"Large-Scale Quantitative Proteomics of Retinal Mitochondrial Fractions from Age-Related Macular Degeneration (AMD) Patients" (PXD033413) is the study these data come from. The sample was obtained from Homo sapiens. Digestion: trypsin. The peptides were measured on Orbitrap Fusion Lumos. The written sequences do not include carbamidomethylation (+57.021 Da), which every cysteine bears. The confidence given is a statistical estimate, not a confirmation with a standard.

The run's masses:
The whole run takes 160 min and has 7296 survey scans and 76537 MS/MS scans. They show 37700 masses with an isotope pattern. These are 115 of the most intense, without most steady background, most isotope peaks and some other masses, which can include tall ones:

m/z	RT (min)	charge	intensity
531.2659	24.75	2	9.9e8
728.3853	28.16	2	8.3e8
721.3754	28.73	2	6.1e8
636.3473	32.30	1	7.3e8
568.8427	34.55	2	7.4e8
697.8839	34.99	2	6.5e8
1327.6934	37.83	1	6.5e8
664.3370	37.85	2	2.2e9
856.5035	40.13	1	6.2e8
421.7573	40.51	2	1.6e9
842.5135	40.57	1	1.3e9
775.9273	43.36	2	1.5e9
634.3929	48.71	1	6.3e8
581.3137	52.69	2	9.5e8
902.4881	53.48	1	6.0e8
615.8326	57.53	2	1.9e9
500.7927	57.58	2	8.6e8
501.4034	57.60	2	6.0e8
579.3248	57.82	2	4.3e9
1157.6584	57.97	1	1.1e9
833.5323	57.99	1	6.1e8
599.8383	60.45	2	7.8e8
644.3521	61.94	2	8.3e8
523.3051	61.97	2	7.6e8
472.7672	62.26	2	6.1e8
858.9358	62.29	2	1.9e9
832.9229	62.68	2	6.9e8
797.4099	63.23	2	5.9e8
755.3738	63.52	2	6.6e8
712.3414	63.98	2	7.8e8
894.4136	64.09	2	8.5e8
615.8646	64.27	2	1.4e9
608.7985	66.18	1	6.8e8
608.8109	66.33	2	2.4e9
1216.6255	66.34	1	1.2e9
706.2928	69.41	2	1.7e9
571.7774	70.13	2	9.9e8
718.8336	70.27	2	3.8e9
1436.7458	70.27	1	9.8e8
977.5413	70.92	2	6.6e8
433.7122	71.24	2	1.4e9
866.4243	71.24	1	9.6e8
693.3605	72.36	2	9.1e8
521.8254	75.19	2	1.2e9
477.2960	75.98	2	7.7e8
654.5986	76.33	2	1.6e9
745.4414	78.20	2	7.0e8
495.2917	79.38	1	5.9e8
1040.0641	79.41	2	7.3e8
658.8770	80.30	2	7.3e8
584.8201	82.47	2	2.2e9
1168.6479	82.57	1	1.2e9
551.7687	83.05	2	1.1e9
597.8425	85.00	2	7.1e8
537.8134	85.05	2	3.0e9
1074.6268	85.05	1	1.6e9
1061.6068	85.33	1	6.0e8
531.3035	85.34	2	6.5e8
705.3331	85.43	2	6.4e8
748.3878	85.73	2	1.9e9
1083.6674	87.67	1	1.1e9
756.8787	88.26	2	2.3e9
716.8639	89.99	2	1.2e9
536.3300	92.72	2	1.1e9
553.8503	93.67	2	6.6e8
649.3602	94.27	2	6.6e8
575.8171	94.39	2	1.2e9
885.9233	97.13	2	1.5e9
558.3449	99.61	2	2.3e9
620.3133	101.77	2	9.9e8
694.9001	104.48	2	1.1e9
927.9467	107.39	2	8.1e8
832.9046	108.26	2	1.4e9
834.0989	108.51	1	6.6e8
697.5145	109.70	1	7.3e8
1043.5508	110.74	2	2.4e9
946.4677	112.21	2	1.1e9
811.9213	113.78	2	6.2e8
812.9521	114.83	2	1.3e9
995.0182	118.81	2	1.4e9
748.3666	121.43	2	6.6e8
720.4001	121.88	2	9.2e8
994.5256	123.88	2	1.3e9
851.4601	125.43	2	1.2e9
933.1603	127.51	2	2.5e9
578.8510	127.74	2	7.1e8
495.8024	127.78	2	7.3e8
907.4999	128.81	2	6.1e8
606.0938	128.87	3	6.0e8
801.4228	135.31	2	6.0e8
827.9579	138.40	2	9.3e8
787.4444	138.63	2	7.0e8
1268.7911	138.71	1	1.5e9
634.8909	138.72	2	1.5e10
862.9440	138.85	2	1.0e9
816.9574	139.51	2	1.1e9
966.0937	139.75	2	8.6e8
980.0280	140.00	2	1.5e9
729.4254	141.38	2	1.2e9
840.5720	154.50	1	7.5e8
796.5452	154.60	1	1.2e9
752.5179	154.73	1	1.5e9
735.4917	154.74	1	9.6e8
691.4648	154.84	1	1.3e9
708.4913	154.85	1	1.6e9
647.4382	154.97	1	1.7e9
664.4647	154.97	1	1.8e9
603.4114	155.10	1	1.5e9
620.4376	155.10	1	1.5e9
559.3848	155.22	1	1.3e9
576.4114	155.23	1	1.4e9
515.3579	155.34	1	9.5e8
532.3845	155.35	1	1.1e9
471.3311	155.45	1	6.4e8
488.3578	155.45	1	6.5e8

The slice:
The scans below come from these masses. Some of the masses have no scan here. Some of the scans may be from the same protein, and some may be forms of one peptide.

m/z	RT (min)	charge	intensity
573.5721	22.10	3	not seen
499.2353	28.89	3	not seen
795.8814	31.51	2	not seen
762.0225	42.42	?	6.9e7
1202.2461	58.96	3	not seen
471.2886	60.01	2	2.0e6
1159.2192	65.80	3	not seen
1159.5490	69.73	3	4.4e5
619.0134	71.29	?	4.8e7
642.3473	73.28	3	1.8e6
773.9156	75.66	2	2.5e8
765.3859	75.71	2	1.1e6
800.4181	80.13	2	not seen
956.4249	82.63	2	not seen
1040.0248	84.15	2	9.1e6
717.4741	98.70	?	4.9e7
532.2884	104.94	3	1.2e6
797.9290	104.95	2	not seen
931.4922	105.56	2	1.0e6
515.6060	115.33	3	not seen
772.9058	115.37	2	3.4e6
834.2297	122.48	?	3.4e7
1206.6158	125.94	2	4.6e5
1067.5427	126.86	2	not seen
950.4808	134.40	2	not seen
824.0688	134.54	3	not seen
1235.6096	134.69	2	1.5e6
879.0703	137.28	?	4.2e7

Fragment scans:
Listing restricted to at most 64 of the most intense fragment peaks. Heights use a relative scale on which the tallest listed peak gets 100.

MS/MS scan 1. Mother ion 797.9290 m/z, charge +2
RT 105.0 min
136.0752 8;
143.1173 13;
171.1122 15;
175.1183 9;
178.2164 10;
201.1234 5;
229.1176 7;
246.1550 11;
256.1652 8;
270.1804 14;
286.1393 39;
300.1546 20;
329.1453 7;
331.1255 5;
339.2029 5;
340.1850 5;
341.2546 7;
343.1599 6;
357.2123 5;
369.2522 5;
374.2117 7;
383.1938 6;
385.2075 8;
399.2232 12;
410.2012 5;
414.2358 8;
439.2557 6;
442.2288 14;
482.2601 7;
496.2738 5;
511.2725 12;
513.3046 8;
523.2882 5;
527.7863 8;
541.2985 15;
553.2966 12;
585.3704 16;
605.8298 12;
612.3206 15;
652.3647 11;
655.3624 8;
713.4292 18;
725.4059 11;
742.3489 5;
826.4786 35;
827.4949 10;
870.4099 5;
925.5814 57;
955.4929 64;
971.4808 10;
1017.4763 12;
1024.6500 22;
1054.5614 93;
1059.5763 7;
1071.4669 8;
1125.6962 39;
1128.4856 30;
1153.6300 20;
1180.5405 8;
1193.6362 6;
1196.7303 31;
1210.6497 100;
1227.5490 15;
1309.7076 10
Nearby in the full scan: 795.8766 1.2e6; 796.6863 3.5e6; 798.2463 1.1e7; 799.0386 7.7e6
Explained peaks: {"y1 +R": 175.1183, "y2 +A": 246.1550, "y3 +Q": 374.2117, "y4 +H": 511.2725, "y5 +T": 612.3206, "y6 +L": 725.4059, "y8 +ET": 955.4929, "y9 +V": 1054.5614, "y9^2": 527.7863, "y10 +V": 1153.6300, "y11 +G": 1210.6497, "y11^2": 605.8298, "y12 +V": 1309.7076, "y12^2": 655.3624, "b3 +GDL": 286.1393, "b4 +V": 385.2075, "b5 +G": 442.2288, "b6 +V": 541.2985, "b6-18": 523.2882, "a4": 357.2123, "a5": 414.2358, "a6": 513.3046, "internal-DL-28": 201.1234, "internal-DL": 229.1176, "internal-VGV": 256.1652, "internal-LVG": 270.1804}
Interpretation: GDLVGVVETLTHQAR (very high, 98%)

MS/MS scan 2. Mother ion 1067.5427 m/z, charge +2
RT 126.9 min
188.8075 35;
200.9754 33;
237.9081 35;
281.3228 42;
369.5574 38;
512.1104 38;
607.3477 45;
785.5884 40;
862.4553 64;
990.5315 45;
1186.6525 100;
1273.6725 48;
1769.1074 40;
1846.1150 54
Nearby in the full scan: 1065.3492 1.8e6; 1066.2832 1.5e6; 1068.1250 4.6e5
Explained peaks: {"y5": 607.3477, "y10": 990.5315, "y12 +PV": 1186.6525, "y13 +S": 1273.6725}
Interpretation: EFLPTSWSPVGAGPTPSLYK (high, 90%)

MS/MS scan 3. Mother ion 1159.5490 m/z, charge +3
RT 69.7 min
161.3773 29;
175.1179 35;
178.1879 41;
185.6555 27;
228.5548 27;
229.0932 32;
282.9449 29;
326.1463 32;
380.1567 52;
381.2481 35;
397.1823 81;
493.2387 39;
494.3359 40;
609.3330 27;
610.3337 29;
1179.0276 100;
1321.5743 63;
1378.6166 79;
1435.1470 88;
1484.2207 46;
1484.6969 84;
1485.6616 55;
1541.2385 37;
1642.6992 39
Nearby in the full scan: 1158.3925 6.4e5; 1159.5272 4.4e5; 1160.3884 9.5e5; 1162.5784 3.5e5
Explained peaks: {"y1 +R": 175.1179, "y13": 1378.6166, "y21^2": 1179.0276, "y24^2 +GNN": 1321.5743, "y27^2 +VII": 1484.2207, "b2 +NN": 229.0932, "b3 +P": 326.1463, "b4 +A": 397.1823, "b6 +IV": 609.3330, "b4-17": 380.1567, "b5-17": 493.2387, "internal-PAIV": 381.2481, "internal-PAIVI": 494.3359}
Interpretation: NNPAIVIIGNNGQIHYDHQN[Deamidated]DGASQALASCQR (low, 45%); or NNPAIVIIGNNGQIHYDHQNDGASQALASCQ[Deamidated]R (very low, 20%); or NNPAIVIIGNNGQIHYDHQNDGASQ[Deamidated]ALASCQR (very low, 10%)
Positional isomers that this scan does not fully resolve.

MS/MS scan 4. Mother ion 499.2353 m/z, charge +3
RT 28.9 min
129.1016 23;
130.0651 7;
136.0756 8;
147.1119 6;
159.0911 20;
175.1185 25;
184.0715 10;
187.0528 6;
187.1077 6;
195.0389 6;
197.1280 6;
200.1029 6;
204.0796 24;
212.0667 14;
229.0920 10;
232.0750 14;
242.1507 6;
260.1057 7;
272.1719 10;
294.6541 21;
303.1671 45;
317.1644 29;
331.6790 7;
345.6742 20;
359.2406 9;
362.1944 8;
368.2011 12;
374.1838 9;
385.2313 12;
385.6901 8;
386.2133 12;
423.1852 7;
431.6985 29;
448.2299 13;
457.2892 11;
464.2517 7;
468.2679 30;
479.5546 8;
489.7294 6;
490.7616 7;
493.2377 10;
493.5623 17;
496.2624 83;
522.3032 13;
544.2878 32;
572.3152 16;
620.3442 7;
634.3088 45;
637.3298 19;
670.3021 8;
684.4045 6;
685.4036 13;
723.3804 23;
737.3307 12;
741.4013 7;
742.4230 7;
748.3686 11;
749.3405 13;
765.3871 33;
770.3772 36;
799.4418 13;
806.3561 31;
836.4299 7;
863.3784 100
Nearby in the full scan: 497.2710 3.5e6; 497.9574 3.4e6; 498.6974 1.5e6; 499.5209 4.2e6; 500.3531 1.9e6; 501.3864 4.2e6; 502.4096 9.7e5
Explained peaks: {"y1 +R": 175.1185, "y3 +SW": 448.2299, "y4 +W": 634.3088, "y5 +D": 749.3405, "y6 +G": 806.3561, "y7 +G": 863.3784, "y12^2": 670.3021, "b4": 368.2011, "b5 +Q": 496.2624, "b6^2 +H": 317.1644, "b7^2 +G": 345.6742, "b8^2 +G": 374.1838, "b9^2 +D": 431.6985, "b9-17^2": 423.1852, "a5": 468.2679, "prec-17^3": 493.5623, "imm W": 159.0911}
Interpretation: RPGGQHGGDWSWR (very high, 99%)

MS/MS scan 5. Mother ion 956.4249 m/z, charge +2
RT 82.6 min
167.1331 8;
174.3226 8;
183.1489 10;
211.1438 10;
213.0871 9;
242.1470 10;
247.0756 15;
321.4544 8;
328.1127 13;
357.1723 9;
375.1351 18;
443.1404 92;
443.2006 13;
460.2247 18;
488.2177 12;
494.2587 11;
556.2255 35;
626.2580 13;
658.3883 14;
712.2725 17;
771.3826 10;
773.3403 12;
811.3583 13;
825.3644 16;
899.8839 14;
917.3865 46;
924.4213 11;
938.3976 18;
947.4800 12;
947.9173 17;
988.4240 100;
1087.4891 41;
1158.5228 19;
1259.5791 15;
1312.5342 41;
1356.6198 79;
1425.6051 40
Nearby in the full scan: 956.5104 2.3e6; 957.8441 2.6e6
Explained peaks: {"y5": 626.2580, "y6 +F": 773.3403, "y8 +GS": 917.3865, "y9 +A": 988.4240, "y10 +V": 1087.4891, "y11 +A": 1158.5228, "y12 +T": 1259.5791, "y13 +P": 1356.6198, "y17^2": 899.8839, "b2 +LP": 211.1438, "b5 +DDD": 556.2255, "b8 +PTA": 825.3644, "b9 +V": 924.4213, "a2": 183.1489, "prec-17^2": 947.9173, "internal-PD": 213.0871, "internal-PDD": 328.1127, "internal-PDDD": 443.1404}
Interpretation: LPDDDPTAVAGSFSCTMK (very high, 99%)

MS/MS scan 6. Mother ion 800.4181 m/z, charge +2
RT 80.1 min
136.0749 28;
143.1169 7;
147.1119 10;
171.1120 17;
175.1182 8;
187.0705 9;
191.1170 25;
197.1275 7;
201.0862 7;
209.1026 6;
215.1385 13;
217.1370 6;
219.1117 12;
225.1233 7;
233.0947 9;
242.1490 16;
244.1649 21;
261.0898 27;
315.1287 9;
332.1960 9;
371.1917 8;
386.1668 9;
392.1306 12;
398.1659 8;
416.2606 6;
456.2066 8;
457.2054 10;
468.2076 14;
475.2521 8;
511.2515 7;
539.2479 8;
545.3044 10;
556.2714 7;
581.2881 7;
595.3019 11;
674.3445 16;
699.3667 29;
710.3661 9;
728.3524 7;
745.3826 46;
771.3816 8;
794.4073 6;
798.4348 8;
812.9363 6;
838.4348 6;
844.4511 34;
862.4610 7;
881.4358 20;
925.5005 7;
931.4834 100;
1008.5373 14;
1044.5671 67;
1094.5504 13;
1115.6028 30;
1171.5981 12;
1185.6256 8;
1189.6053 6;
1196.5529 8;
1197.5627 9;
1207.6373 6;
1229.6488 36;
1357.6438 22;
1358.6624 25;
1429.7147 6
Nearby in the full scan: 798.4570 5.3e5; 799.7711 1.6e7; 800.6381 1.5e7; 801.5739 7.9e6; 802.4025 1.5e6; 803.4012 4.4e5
Explained peaks: {"y1 +R": 175.1182, "y3 +QI": 416.2606, "y4 +E": 545.3044, "y5 +E": 674.3445, "y6 +A": 745.3826, "y7 +V": 844.4511, "y8 +S": 931.4834, "y9 +L": 1044.5671, "y10 +A": 1115.6028, "y11 +N": 1229.6488, "y13 +AE": 1429.7147, "b2 +VA": 171.1120, "b3 +A": 242.1490, "b4 +E": 371.1917, "b6 +NA": 556.2714, "y6-17": 728.3524, "b5-17": 468.2076, "b6-17": 539.2479, "b9-17": 838.4348, "a2": 143.1169, "internal-AE": 201.0862, "internal-AEN": 315.1287, "internal-AAEN": 386.1668}
Interpretation: VAAENALSVAEEQIR (very high, 99%)
Looks chimeric with: MEMINVSGYVAQEK (2+, m/z 799.88): y1 147.1119, b2 261.0898, b3 392.1306, y4 475.2521, y7 794.4073, y8 881.4358, y10 1094.5504, y11 1207.6373

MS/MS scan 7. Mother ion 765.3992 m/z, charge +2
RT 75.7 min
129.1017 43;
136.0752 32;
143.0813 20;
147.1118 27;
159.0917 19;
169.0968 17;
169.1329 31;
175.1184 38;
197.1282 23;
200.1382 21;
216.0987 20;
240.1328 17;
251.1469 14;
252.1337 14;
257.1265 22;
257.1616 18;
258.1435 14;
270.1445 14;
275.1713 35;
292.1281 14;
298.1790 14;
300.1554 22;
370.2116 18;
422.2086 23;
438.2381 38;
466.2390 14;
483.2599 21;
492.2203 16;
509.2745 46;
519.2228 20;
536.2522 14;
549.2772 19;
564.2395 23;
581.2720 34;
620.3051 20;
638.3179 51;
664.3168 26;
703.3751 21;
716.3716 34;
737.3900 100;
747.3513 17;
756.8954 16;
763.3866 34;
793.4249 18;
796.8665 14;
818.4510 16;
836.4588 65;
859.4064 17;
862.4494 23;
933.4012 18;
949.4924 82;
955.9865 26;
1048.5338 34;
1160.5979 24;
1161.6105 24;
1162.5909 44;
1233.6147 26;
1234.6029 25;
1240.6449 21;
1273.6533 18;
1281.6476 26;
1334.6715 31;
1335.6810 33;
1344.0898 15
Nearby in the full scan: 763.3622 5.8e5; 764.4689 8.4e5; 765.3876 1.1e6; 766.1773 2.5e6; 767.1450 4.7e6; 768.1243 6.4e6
Explained peaks: {"y1 +K": 147.1118, "y2 +Q": 275.1713, "y3 +Y": 438.2381, "y4 +A": 509.2745, "y5 +E": 638.3179, "y6 +V": 737.3900, "y7 +V": 836.4588, "y10 +NN[Ammonia-loss]L": 1160.5979, "b2 +AA": 143.0813, "b3 +N": 257.1265, "b4 +L": 370.2116, "b6 +NN[Ammonia-loss]": 581.2720, "b8 +LV": 793.4249, "y1-18": 129.1017, "y2-18": 257.1616, "y2-17": 258.1435, "y5-18": 620.3051, "y7-18": 818.4510, "b5-18": 466.2390, "b6-17": 564.2395, "prec-17^2": 756.8954, "internal-VEA": 300.1554, "imm Y": 136.0752, "y10 isotope": 1161.6105}
Interpretation: AANLNN[Ammonia-loss]LVVEAYQK (low, 40%); or AANLN[Ammonia-loss]NLVVEAYQK (very low, 35%)
Positional isomers that this scan does not fully resolve.

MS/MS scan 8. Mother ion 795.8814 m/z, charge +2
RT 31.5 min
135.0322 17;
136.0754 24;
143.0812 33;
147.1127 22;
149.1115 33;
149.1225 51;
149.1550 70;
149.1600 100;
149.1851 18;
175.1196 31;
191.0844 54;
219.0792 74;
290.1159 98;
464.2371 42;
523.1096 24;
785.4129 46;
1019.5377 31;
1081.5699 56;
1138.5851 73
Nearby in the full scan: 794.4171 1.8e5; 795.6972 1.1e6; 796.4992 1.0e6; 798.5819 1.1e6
Explained peaks: {"y1 +K": 147.1127, "y4 +STE": 464.2371, "y7 +HAI": 785.4129, "y10 +PAQ": 1081.5699, "y11 +G": 1138.5851, "b2 +SM": 219.0792, "b3 +A": 290.1159, "a2": 191.0844, "imm Y": 136.0754}
Interpretation: SMAYGPAQHAISTEK (very high, 99%)

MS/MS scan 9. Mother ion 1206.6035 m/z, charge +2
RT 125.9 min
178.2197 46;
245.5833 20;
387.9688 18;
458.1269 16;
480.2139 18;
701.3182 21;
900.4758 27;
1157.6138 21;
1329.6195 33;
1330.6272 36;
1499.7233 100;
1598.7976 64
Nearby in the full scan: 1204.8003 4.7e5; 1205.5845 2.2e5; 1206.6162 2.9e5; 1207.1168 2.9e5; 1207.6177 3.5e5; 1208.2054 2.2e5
Explained peaks: {"y8": 900.4758, "y12": 1329.6195, "y14 +GL": 1499.7233, "y15 +V": 1598.7976, "b6": 701.3182, "b4-17": 458.1269, "y12 isotope": 1330.6272}
Interpretation: QADCILIVGLGDQEPTVGELER (low, 60%)

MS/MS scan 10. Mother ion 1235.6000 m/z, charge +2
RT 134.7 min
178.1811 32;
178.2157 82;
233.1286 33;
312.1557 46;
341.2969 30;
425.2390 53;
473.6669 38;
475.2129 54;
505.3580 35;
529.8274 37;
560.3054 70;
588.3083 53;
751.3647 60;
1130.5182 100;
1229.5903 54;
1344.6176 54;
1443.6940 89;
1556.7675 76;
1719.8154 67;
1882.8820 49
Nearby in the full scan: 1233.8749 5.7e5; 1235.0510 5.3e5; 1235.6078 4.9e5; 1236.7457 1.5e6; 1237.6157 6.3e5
Explained peaks: {"y10": 1130.5182, "y11 +V": 1229.5903, "y12 +D": 1344.6176, "y13 +V": 1443.6940, "y14 +L": 1556.7675, "y15 +Y": 1719.8154, "y16 +Y": 1882.8820, "b4": 475.2129, "b5 +L": 588.3083, "b6 +Y": 751.3647, "a2": 233.1286, "a5": 560.3054, "internal-PVD": 312.1557, "internal-PVDL": 425.2390}
Interpretation: YPVDLYYLVDVSASMHNNIEK (high, 90%)

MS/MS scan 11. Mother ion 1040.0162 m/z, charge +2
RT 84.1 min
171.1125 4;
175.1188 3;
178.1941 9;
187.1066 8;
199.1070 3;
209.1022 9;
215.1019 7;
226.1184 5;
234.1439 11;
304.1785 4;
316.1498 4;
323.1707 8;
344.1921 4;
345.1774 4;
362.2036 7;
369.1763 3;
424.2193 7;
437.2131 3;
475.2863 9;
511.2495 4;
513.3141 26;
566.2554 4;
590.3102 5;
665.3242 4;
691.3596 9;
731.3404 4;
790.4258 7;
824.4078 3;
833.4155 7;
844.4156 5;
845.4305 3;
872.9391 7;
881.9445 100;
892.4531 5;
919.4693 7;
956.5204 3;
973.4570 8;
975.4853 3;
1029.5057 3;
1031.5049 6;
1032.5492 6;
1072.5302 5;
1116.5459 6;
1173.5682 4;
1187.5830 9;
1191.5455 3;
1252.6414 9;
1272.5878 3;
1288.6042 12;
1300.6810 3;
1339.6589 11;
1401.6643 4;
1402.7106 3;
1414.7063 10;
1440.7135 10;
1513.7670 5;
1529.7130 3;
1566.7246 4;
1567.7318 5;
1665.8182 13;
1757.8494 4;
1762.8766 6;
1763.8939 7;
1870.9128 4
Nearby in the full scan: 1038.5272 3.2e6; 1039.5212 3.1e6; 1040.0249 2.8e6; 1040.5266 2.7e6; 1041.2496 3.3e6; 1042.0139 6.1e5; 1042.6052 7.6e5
Explained peaks: {"y1 +R": 175.1188, "y5": 513.3141, "y9": 1029.5057, "y10 +S": 1116.5459, "y11 +A": 1187.5830, "y12 +L": 1300.6810, "y13 +N": 1414.7063, "y14 +V": 1513.7670, "y16 +DE": 1757.8494, "y17 +L": 1870.9128, "b2 +HA": 209.1022, "b4 +LD": 437.2131, "b5 +E": 566.2554, "b6 +V": 665.3242, "b8 +NL": 892.4531, "b14": 1566.7246, "b3-18": 304.1785, "prec-17^2": 1031.5049, "internal-PAG": 226.1184, "b14 isotope": 1567.7318}
Interpretation: HALDEVNLASCQLDPAGLR (very high, 99%)
Looks chimeric with: DVTPPQTSGYIEVTDLQSK (2+, m/z 1039.52): b2 215.1019, y2 234.1439, b3 316.1498, y3 362.2036, y4 475.2863, y5 590.3102, y6 691.3596, y7 790.4258, y8 919.4693, y9 1032.5492, y11 1252.6414, b12 1288.6042, y13 1440.7135, y16 1762.8766

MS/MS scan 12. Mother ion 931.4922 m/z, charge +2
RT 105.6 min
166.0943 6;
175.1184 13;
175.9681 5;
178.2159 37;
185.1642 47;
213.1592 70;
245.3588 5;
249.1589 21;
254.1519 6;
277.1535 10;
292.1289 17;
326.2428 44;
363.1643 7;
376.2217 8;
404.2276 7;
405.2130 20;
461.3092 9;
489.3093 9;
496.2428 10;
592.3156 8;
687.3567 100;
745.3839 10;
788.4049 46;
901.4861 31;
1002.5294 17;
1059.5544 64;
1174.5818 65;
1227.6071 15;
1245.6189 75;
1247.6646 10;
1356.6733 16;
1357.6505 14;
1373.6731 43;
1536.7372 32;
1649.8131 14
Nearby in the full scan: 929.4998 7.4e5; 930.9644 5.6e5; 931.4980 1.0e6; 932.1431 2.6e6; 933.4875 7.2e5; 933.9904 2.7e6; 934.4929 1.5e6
Explained peaks: {"y1 +R": 175.1184, "y3 +TQ": 404.2276, "y5 +PW": 687.3567, "y6 +T": 788.4049, "y7 +L": 901.4861, "y8 +T": 1002.5294, "y9 +G": 1059.5544, "y10 +D": 1174.5818, "y11 +A": 1245.6189, "y12 +Q": 1373.6731, "y13 +Y": 1536.7372, "y14 +L": 1649.8131, "b2 +IV": 213.1592, "b3 +L": 326.2428, "b4 +Y": 489.3093, "y11-18": 1227.6071, "a2": 185.1642, "a4": 461.3092, "internal-LY-28": 249.1589, "internal-LY": 277.1535, "internal-YQ": 292.1289, "internal-YQA": 363.1643, "internal-VLY": 376.2217, "internal-LYQ": 405.2130}
Interpretation: IVLYQADGTLTPWTQR (very high, 99%)

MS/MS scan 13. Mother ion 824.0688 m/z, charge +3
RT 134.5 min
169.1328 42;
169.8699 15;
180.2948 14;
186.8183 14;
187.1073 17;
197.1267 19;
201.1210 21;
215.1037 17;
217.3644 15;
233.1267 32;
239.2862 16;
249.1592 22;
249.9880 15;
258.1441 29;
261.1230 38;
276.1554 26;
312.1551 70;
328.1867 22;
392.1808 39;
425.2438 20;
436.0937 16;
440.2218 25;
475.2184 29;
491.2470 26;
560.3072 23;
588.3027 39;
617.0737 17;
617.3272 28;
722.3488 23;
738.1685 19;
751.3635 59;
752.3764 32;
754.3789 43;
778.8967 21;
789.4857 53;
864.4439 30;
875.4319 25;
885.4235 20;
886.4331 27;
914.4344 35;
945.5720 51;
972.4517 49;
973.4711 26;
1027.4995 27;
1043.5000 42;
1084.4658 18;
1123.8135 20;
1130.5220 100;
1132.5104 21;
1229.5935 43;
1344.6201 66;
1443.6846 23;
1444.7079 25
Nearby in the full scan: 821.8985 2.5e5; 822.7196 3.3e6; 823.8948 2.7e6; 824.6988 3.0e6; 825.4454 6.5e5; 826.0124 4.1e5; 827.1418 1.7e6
Same neutral mass as scan 10, in a different charge state and at about the same time. Recurring here: scan 10's b4, b5, b6, y10, y11, y12 and y13.
Explained peaks: {"y2 +EK": 276.1554, "y5 +NNI": 617.3272, "y6 +H": 754.3789, "y7 +M": 885.4235, "y8 +S": 972.4517, "y9 +A": 1043.5000, "y10 +S": 1130.5220, "y11 +V": 1229.5935, "y12 +D": 1344.6201, "y13 +V": 1443.6846, "y13^2": 722.3488, "y14^2 +L": 778.8967, "b2 +YP": 261.1230, "b4 +VD": 475.2184, "b5 +L": 588.3027, "b6 +Y": 751.3635, "b7 +Y": 914.4344, "b8 +L": 1027.4995, "y2-18": 258.1441, "a2": 233.1267, "a5": 560.3072, "a7": 886.4331, "internal-PV-28": 169.1328, "internal-VS": 187.1073, "internal-PV": 197.1267, "internal-VD": 215.1037, "internal-PVD": 312.1551, "internal-VDL": 328.1867, "internal-DLY": 392.1808, "internal-VDLY": 491.2470}
Interpretation: YPVDLYYLVDVSASMHNNIEK (very high, 99%)

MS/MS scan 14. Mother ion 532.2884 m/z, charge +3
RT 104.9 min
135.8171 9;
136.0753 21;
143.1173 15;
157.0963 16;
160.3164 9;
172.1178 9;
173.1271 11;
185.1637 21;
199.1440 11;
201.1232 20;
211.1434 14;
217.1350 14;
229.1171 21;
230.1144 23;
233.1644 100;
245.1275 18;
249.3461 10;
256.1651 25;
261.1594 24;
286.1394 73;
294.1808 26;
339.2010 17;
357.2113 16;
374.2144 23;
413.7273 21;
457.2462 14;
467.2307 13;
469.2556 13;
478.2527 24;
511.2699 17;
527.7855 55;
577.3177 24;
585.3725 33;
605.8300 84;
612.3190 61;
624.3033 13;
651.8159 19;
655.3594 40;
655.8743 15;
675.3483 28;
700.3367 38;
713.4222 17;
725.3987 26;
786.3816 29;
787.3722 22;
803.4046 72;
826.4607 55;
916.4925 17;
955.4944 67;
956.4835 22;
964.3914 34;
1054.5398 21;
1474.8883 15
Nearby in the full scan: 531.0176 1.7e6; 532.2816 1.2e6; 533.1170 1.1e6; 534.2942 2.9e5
Same neutral mass as scan 1, in a different charge state and at about the same time. The peaks in common include scan 1's y3, y4, y5, y6, y8, y9^2, y11^2 and y12^2.
Explained peaks: {"y3 +QAR": 374.2144, "y4 +H": 511.2699, "y5 +T": 612.3190, "y6 +L": 725.3987, "y7 +T": 826.4607, "y7^2": 413.7273, "y8 +E": 955.4944, "y8^2": 478.2527, "y9^2 +V": 527.7855, "y10^2 +V": 577.3177, "y11^2 +G": 605.8300, "y12^2 +V": 655.3594, "b3 +GDL": 286.1394, "b13^2": 675.3483, "internal-VG": 157.0963, "internal-VV": 199.1440, "internal-DL-28": 201.1232, "internal-DL": 229.1171, "internal-VGV": 256.1651}
Interpretation: GDLVGVVETLTHQAR (very high, 99%)

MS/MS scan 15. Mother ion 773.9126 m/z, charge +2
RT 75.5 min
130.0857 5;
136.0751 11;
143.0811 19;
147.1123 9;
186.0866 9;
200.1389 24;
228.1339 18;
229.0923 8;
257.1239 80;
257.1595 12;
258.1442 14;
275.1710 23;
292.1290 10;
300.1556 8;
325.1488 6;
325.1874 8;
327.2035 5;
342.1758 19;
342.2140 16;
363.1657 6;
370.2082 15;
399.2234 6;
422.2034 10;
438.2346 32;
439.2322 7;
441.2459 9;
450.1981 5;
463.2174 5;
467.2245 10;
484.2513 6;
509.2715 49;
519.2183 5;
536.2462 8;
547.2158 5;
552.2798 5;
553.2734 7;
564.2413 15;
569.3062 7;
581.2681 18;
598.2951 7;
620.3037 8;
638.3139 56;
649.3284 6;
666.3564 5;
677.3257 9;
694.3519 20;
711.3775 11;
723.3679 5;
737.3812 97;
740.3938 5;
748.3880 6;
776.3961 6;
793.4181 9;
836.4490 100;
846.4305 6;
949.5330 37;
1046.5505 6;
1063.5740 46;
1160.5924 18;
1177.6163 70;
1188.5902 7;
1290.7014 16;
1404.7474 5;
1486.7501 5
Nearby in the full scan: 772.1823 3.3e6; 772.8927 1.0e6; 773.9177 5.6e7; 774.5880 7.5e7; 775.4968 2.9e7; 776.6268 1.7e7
Explained peaks: {"y1 +K": 147.1123, "y2 +Q": 275.1710, "y3 +Y": 438.2346, "y4 +A": 509.2715, "y5 +E": 638.3139, "y6 +V": 737.3812, "y7 +V": 836.4490, "y8 +L": 949.5330, "y9 +N": 1063.5740, "y10 +N": 1177.6163, "y11 +L": 1290.7014, "y12 +N": 1404.7474, "b2 +AA": 143.0811, "b3 +N": 257.1239, "b4 +L": 370.2082, "b5 +N": 484.2513, "b6 +N": 598.2951, "b7 +L": 711.3775, "y1-17": 130.0857, "y2-18": 257.1595, "y2-17": 258.1442, "y5-18": 620.3037, "y9-17": 1046.5505, "y10-17": 1160.5924, "b5-17": 467.2245, "b6-17": 581.2681, "b7-17": 694.3519, "b8-17": 793.4181, "a4": 342.2140, "internal-AN": 186.0866, "internal-NL-28": 200.1389, "internal-NL": 228.1339, "internal-NN": 229.0923, "internal-YQ": 292.1290, "internal-VEA": 300.1556, "internal-NLV": 327.2035, "internal-NLN": 342.1758, "internal-AYQ": 363.1657, "internal-VVEA": 399.2234, "internal-NNLV": 441.2459, "internal-VEAY": 463.2174, "imm Y": 136.0751}
Interpretation: AANLNNLVVEAYQK (very high, 99%)

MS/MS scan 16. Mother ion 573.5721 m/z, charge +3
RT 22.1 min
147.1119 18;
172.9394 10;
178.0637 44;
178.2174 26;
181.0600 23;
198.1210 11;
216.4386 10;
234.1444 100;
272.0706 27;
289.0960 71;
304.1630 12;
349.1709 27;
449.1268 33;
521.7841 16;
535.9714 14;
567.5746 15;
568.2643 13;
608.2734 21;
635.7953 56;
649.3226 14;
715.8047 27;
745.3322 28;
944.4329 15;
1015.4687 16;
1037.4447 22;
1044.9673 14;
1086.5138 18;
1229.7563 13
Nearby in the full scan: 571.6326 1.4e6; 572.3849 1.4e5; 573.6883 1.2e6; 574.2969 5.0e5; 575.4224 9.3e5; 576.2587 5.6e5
Explained peaks: {"y1 +K": 147.1119, "y2 +S": 234.1444, "y3 +N[Deamidated]": 349.1709, "y5 +CV": 608.2734, "y6 +H": 745.3322, "y8 +AQ": 944.4329, "y9 +A": 1015.4687, "y10 +A": 1086.5138, "y12^2 +PS": 635.7953, "y13^2 +C": 715.8047, "b2 +CQ": 289.0960, "b3 +C": 449.1268, "b2-17": 272.0706, "prec-18^3": 567.5746}
Interpretation: CQCPSAAAQHCVN[Deamidated]SK (very high, 99%)

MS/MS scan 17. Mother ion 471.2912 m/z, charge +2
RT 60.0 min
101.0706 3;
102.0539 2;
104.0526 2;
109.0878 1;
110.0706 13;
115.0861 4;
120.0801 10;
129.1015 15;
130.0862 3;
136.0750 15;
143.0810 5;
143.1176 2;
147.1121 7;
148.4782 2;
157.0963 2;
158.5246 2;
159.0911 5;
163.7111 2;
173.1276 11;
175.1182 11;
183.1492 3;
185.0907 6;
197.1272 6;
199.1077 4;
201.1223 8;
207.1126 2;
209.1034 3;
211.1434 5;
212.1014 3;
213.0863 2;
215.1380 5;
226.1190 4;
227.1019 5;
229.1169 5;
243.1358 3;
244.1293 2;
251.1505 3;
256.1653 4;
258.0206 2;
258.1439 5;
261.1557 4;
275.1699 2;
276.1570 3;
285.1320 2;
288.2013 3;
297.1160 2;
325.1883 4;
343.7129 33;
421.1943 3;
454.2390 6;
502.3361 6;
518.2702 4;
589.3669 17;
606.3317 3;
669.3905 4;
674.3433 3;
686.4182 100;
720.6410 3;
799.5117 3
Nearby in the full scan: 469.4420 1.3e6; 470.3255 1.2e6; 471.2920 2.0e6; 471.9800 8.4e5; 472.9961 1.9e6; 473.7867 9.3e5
Explained peaks: {"y1 +R": 175.1182, "y2 +L": 288.2013, "y4 +TI": 502.3361, "y5 +S": 589.3669, "y6 +P": 686.4182, "y6^2": 343.7129, "y7 +I": 799.5117, "b2 +AA": 143.0810, "b3 +I": 256.1653, "y6-17": 669.3905, "a2": 115.0861, "internal-PS-28": 157.0963, "internal-IP-28": 183.1492, "internal-PS": 185.0907, "internal-TI-18": 197.1272, "internal-IP": 211.1434, "internal-TI": 215.1380}
Interpretation: AAIPSTILR (very high, 99%)

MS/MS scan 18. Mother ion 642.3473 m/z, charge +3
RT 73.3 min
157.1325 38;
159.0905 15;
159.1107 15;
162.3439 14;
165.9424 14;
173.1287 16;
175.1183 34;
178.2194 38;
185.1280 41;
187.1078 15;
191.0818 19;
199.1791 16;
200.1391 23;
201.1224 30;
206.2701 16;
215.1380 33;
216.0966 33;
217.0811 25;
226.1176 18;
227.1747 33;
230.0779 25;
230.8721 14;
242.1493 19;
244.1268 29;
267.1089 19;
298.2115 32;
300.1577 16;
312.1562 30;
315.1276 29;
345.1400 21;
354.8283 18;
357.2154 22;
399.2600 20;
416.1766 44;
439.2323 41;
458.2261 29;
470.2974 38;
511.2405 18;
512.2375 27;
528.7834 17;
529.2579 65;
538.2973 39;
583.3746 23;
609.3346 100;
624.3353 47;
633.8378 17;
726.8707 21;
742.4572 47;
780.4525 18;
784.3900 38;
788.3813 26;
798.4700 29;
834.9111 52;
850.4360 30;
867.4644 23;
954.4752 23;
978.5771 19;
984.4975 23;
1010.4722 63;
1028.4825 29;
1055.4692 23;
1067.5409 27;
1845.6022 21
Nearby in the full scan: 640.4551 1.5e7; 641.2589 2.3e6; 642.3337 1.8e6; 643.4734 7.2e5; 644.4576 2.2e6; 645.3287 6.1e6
Explained peaks: {"y1 +R": 175.1183, "y3 +TY": 439.2323, "y4 +V": 538.2973, "y5 +A": 609.3346, "b2 +DK": 244.1268, "b3 +L": 357.2154, "b4 +I": 470.2974, "b5 +L": 583.3746, "b2-18": 226.1176}
Interpretation: DKLILQ[Deamidated]SVCTRAVTYR selected as M+1 (low, 50%); or DKLILQSVCTRAVTYR selected as M+2 (low, 40%)
Deamidation and a 13C precursor both add about 1 Da.

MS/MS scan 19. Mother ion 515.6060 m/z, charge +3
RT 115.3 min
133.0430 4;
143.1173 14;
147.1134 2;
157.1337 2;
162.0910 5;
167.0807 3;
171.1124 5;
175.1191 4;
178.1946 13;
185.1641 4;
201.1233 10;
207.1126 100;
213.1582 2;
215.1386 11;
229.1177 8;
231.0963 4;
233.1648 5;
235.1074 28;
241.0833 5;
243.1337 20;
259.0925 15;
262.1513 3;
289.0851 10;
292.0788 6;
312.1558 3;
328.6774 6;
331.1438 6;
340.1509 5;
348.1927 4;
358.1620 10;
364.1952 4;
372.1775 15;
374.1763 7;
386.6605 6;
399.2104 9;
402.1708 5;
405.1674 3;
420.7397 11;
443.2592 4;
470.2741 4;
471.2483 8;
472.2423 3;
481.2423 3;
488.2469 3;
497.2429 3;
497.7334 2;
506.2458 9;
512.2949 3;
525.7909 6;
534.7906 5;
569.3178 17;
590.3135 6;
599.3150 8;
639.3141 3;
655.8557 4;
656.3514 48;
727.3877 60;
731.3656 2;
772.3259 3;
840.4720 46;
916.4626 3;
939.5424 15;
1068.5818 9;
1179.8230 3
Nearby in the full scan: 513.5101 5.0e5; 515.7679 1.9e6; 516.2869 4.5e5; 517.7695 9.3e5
Explained peaks: {"y1 +R": 175.1191, "y2 +S": 262.1513, "y3 +H": 399.2104, "y4 +L": 512.2949, "y5 +G": 569.3178, "y6 +S": 656.3514, "y6^2": 328.6774, "y7 +A": 727.3877, "y7^2": 364.1952, "y8 +L": 840.4720, "y8^2": 420.7397, "y9 +V": 939.5424, "y9^2": 470.2741, "y10 +E": 1068.5818, "y10^2": 534.7906, "y11^2 +E": 599.3150, "y12^2 +L": 655.8557, "b2 +SF": 235.1074, "b3 +L": 348.1927, "y6-17": 639.3141, "y10-18^2": 525.7909, "y11-18^2": 590.3135, "a2": 207.1126, "internal-GL-28": 143.1173, "internal-GL": 171.1124, "internal-VL-28": 185.1641, "internal-EV-28": 201.1233, "internal-VL": 213.1582, "internal-LE-28": 215.1386, "internal-EV": 229.1177, "internal-EE-28": 231.0963, "internal-EE-18": 241.0833, "internal-LE": 243.1337, "internal-EE": 259.0925, "internal-EEV-18": 340.1509, "internal-EEV": 358.1620, "internal-LEE": 372.1775, "internal-LEEV": 471.2483}
Interpretation: SFLEEVLASGLHSR (very high, 99%)

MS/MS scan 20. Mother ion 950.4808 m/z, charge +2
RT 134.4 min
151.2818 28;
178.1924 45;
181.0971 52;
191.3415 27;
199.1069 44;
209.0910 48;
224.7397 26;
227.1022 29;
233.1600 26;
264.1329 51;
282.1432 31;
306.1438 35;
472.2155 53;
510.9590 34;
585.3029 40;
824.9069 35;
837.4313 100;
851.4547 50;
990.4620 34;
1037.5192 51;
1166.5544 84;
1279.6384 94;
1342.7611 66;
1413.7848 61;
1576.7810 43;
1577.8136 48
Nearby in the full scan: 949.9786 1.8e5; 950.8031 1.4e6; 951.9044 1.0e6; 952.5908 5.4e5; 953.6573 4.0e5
Explained peaks: {"y7": 851.4547, "y9 +AD": 1037.5192, "y10 +E": 1166.5544, "y11 +L": 1279.6384, "y15^2": 837.4313, "b2 +EP": 227.1022, "b2-18": 209.0910, "b3-18": 306.1438, "a2": 199.1069, "internal-PPS-18": 264.1329, "internal-PPS": 282.1432}
Interpretation: EPPPSLLEADLTEFDVK (high, 90%)

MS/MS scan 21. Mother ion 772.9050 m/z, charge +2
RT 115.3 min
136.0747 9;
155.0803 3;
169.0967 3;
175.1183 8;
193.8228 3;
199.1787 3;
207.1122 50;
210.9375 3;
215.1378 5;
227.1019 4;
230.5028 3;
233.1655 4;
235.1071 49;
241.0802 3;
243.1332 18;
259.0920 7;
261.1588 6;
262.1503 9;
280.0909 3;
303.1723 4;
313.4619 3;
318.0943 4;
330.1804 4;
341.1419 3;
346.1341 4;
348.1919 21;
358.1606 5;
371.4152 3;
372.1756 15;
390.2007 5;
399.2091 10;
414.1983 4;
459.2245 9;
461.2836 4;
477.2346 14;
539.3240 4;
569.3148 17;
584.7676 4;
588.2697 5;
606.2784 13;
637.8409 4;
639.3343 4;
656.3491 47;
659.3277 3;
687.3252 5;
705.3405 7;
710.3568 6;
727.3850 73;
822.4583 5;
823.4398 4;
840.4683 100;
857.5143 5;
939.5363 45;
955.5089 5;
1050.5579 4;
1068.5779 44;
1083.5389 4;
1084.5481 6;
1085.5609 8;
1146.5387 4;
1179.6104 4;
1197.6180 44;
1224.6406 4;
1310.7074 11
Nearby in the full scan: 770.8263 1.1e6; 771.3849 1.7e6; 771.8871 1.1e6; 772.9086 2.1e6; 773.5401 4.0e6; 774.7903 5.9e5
Same neutral mass as scan 19, in a different charge state and at about the same time. Shared peaks include scan 19's y2, y3, y5, y6, y7, y8, y9 and y10.
Explained peaks: {"y1 +R": 175.1183, "y2 +S": 262.1503, "y3 +H": 399.2091, "y5 +GL": 569.3148, "y6 +S": 656.3491, "y7 +A": 727.3850, "y8 +L": 840.4683, "y9 +V": 939.5363, "y10 +E": 1068.5779, "y11 +E": 1197.6180, "y12 +L": 1310.7074, "b2 +SF": 235.1071, "b3 +L": 348.1919, "b4 +E": 477.2346, "b5 +E": 606.2784, "b6 +V": 705.3405, "y7-17": 710.3568, "y8-18": 822.4583, "y8-17": 823.4398, "y10-18": 1050.5579, "y11-18": 1179.6104, "b3-18": 330.1804, "b4-18": 459.2245, "b5-18": 588.2697, "a2": 207.1122, "internal-LE-28": 215.1378, "internal-FL-28": 233.1655, "internal-EE-18": 241.0802, "internal-LE": 243.1332, "internal-EE": 259.0920, "internal-FL": 261.1588, "internal-EEV": 358.1606, "internal-LEE": 372.1756, "internal-FLE": 390.2007}
Interpretation: SFLEEVLASGLHSR (very high, 99%)

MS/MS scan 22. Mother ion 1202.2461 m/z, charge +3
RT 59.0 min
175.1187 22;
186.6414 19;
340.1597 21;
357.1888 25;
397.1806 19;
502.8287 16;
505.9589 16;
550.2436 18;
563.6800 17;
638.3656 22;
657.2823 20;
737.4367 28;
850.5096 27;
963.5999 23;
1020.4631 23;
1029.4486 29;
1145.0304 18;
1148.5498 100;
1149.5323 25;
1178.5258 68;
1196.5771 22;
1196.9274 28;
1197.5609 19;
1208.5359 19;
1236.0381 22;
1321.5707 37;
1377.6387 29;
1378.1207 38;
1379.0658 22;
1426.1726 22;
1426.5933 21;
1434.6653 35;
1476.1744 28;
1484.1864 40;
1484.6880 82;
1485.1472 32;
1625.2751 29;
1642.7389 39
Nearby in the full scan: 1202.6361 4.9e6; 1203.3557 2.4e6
Explained peaks: {"y1 +R": 175.1187, "y4 +SCQ": 550.2436, "y11": 1148.5498, "y13 +ND": 1377.6387, "y15 +HQ": 1642.7389, "y18^2 +HYD": 1029.4486, "y21^2 +GQI": 1178.5258, "y22^2 +N[Deamidated]": 1236.0381, "y24^2 +GN": 1321.5707, "y25^2 +I": 1378.1207, "y26^2 +I": 1434.6653, "y27^2 +V": 1484.1864, "b3 +KNN": 357.1888, "b6 +PAI": 638.3656, "b7 +V": 737.4367, "b8 +I": 850.5096, "b9 +I": 963.5999, "y26-17^2": 1426.1726, "b3-17": 340.1597, "prec-17^3": 1196.5771, "internal-NNPA": 397.1806, "y27^2 isotope": 1484.6880}
Interpretation: KNNPAIVIIGNN[Deamidated]GQIHYDHQNDGASQALASCQR (high, 90%)

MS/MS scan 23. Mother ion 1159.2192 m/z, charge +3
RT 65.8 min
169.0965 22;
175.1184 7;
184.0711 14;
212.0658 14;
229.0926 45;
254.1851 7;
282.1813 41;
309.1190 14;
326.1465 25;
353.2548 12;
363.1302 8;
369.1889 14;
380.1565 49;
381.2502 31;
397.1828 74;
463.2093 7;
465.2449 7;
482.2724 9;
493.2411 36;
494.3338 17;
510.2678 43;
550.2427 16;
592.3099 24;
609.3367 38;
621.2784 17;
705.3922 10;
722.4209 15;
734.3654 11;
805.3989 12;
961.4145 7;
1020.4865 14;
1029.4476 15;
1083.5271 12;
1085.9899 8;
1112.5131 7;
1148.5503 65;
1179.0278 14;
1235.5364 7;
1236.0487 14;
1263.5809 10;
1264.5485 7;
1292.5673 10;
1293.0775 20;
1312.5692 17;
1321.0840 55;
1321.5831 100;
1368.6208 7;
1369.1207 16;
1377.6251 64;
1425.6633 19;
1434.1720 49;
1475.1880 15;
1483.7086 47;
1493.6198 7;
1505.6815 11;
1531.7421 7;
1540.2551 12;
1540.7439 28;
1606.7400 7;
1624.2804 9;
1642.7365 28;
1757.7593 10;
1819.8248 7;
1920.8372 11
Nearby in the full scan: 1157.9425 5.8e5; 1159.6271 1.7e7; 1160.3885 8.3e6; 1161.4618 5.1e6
Compared with scan 22, this peptide measures about 129.08 Da lighter. Recurring here: that scan's y1, y4, y11, y13, y15 and y18^2.
Explained peaks: {"y1 +R": 175.1184, "y3 +CQ": 463.2093, "y4 +S": 550.2427, "y5 +A": 621.2784, "y6 +L": 734.3654, "y7 +A": 805.3989, "y9 +SQ": 1020.4865, "y11 +GA": 1148.5503, "y12 +D": 1263.5809, "y13 +N": 1377.6251, "y14 +Q": 1505.6815, "y15 +H": 1642.7365, "y16 +D": 1757.7593, "y17 +Y": 1920.8372, "y18^2 +H": 1029.4476, "y19^2 +I": 1085.9899, "y22^2 +NGQ": 1235.5364, "y23^2 +N": 1292.5673, "y24^2 +G": 1321.0840, "y26^2 +II": 1434.1720, "y27^2 +V": 1483.7086, "y28^2 +I": 1540.2551, "y30^2 +PA": 1624.2804, "b2 +NN": 229.0926, "b3 +P": 326.1465, "b4 +A": 397.1828, "b5 +I": 510.2678, "b6 +V": 609.3367, "b7 +I": 722.4209, "y24-17^2": 1312.5692, "y25-18^2": 1368.6208, "y25-17^2": 1369.1207, "y26-17^2": 1425.6633, "y27-17^2": 1475.1880, "y28-17^2": 1531.7421, "b2-17": 212.0658, "b3-17": 309.1190, "b4-17": 380.1565, "b5-17": 493.2411, "b6-17": 592.3099, "b7-17": 705.3922, "a4": 369.1889, "a5": 482.2724, "internal-PA": 169.0965, "internal-PAI": 282.1813, "internal-PAIV": 381.2502, "internal-PAIVI": 494.3338, "y22^2 isotope": 1236.0487, "y23^2 isotope": 1293.0775, "y24^2 isotope": 1321.5831, "y28^2 isotope": 1540.7439}
Interpretation: NNPAIVIIGNNGQIHYDHQNDGASQALASCQR (very high, 99%)

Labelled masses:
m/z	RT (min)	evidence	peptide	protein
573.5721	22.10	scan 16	CQCPSAAAQHCVN[Deamidated]SK	ITGB8
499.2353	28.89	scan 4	RPGGQHGGDWSWR	MOGS
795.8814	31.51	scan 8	SMAYGPAQHAISTEK	PHPT1
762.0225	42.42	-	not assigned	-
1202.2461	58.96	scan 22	KNNPAIVIIGNN[Deamidated]GQIHYDHQNDGASQALASCQR	LMAN1
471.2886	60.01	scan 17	AAIPSTILR	PNPLA7
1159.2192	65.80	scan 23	NNPAIVIIGNNGQIHYDHQNDGASQALASCQR	LMAN1
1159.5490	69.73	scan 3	NNPAIVIIGNNGQIHYDHQN[Deamidated]DGASQALASCQR (only a guess)	LMAN1, if the peptide is right
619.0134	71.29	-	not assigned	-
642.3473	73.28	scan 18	DKLILQ[Deamidated]SVCTRAVTYR selected as M+1 (uncertain)	ITGB8
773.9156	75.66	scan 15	AANLNNLVVEAYQK	ITGB8
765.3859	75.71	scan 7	AANLNN[Ammonia-loss]LVVEAYQK (only a guess)	ITGB8, if the peptide is right
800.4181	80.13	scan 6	VAAENALSVAEEQIR	GOLGB1
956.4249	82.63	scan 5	LPDDDPTAVAGSFSCTMK	COPG2
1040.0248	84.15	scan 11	HALDEVNLASCQLDPAGLR	NLRX1
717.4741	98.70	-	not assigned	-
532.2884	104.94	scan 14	GDLVGVVETLTHQAR	PNPLA7
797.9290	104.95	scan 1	GDLVGVVETLTHQAR	PNPLA7
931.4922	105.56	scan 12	IVLYQADGTLTPWTQR	PNPLA7
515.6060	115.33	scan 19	SFLEEVLASGLHSR	VPS45
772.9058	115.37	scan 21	SFLEEVLASGLHSR	VPS45
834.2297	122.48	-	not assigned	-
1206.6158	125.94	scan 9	QADCILIVGLGDQEPTVGELER (uncertain)	PNPLA7, if the peptide is right
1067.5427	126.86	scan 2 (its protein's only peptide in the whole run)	EFLPTSWSPVGAGPTPSLYK	RPAP1 (rests on one peptide)
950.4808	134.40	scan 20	EPPPSLLEADLTEFDVK	PNPLA7
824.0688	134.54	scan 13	YPVDLYYLVDVSASMHNNIEK	ITGB8
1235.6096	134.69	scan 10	YPVDLYYLVDVSASMHNNIEK	ITGB8
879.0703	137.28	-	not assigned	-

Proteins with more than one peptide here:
- Scans 1, 12, 14, 17 and 20: 4 peptides of Patatin-like phospholipase domain-containing protein 7 (PNPLA7, Q6ZV29). These scans cover residues 112-128, 237-245, 641-655 and 798-813 of its 1317 residues. Scan 9 may belong here too.
- Scans 10, 13, 15, 16 and 18: 4 peptides of Integrin beta-8 (ITGB8, P26012). These scans cover residues 145-165, 370-383, 583-597 and 730-745 of its 769 residues. Scan 7 may belong here too.
- Scans 22 and 23: 2 peptides of Protein ERGIC-53 (LMAN1, P49257). These scans cover residues 160-192 of its 510 residues. Scan 3 may belong here too.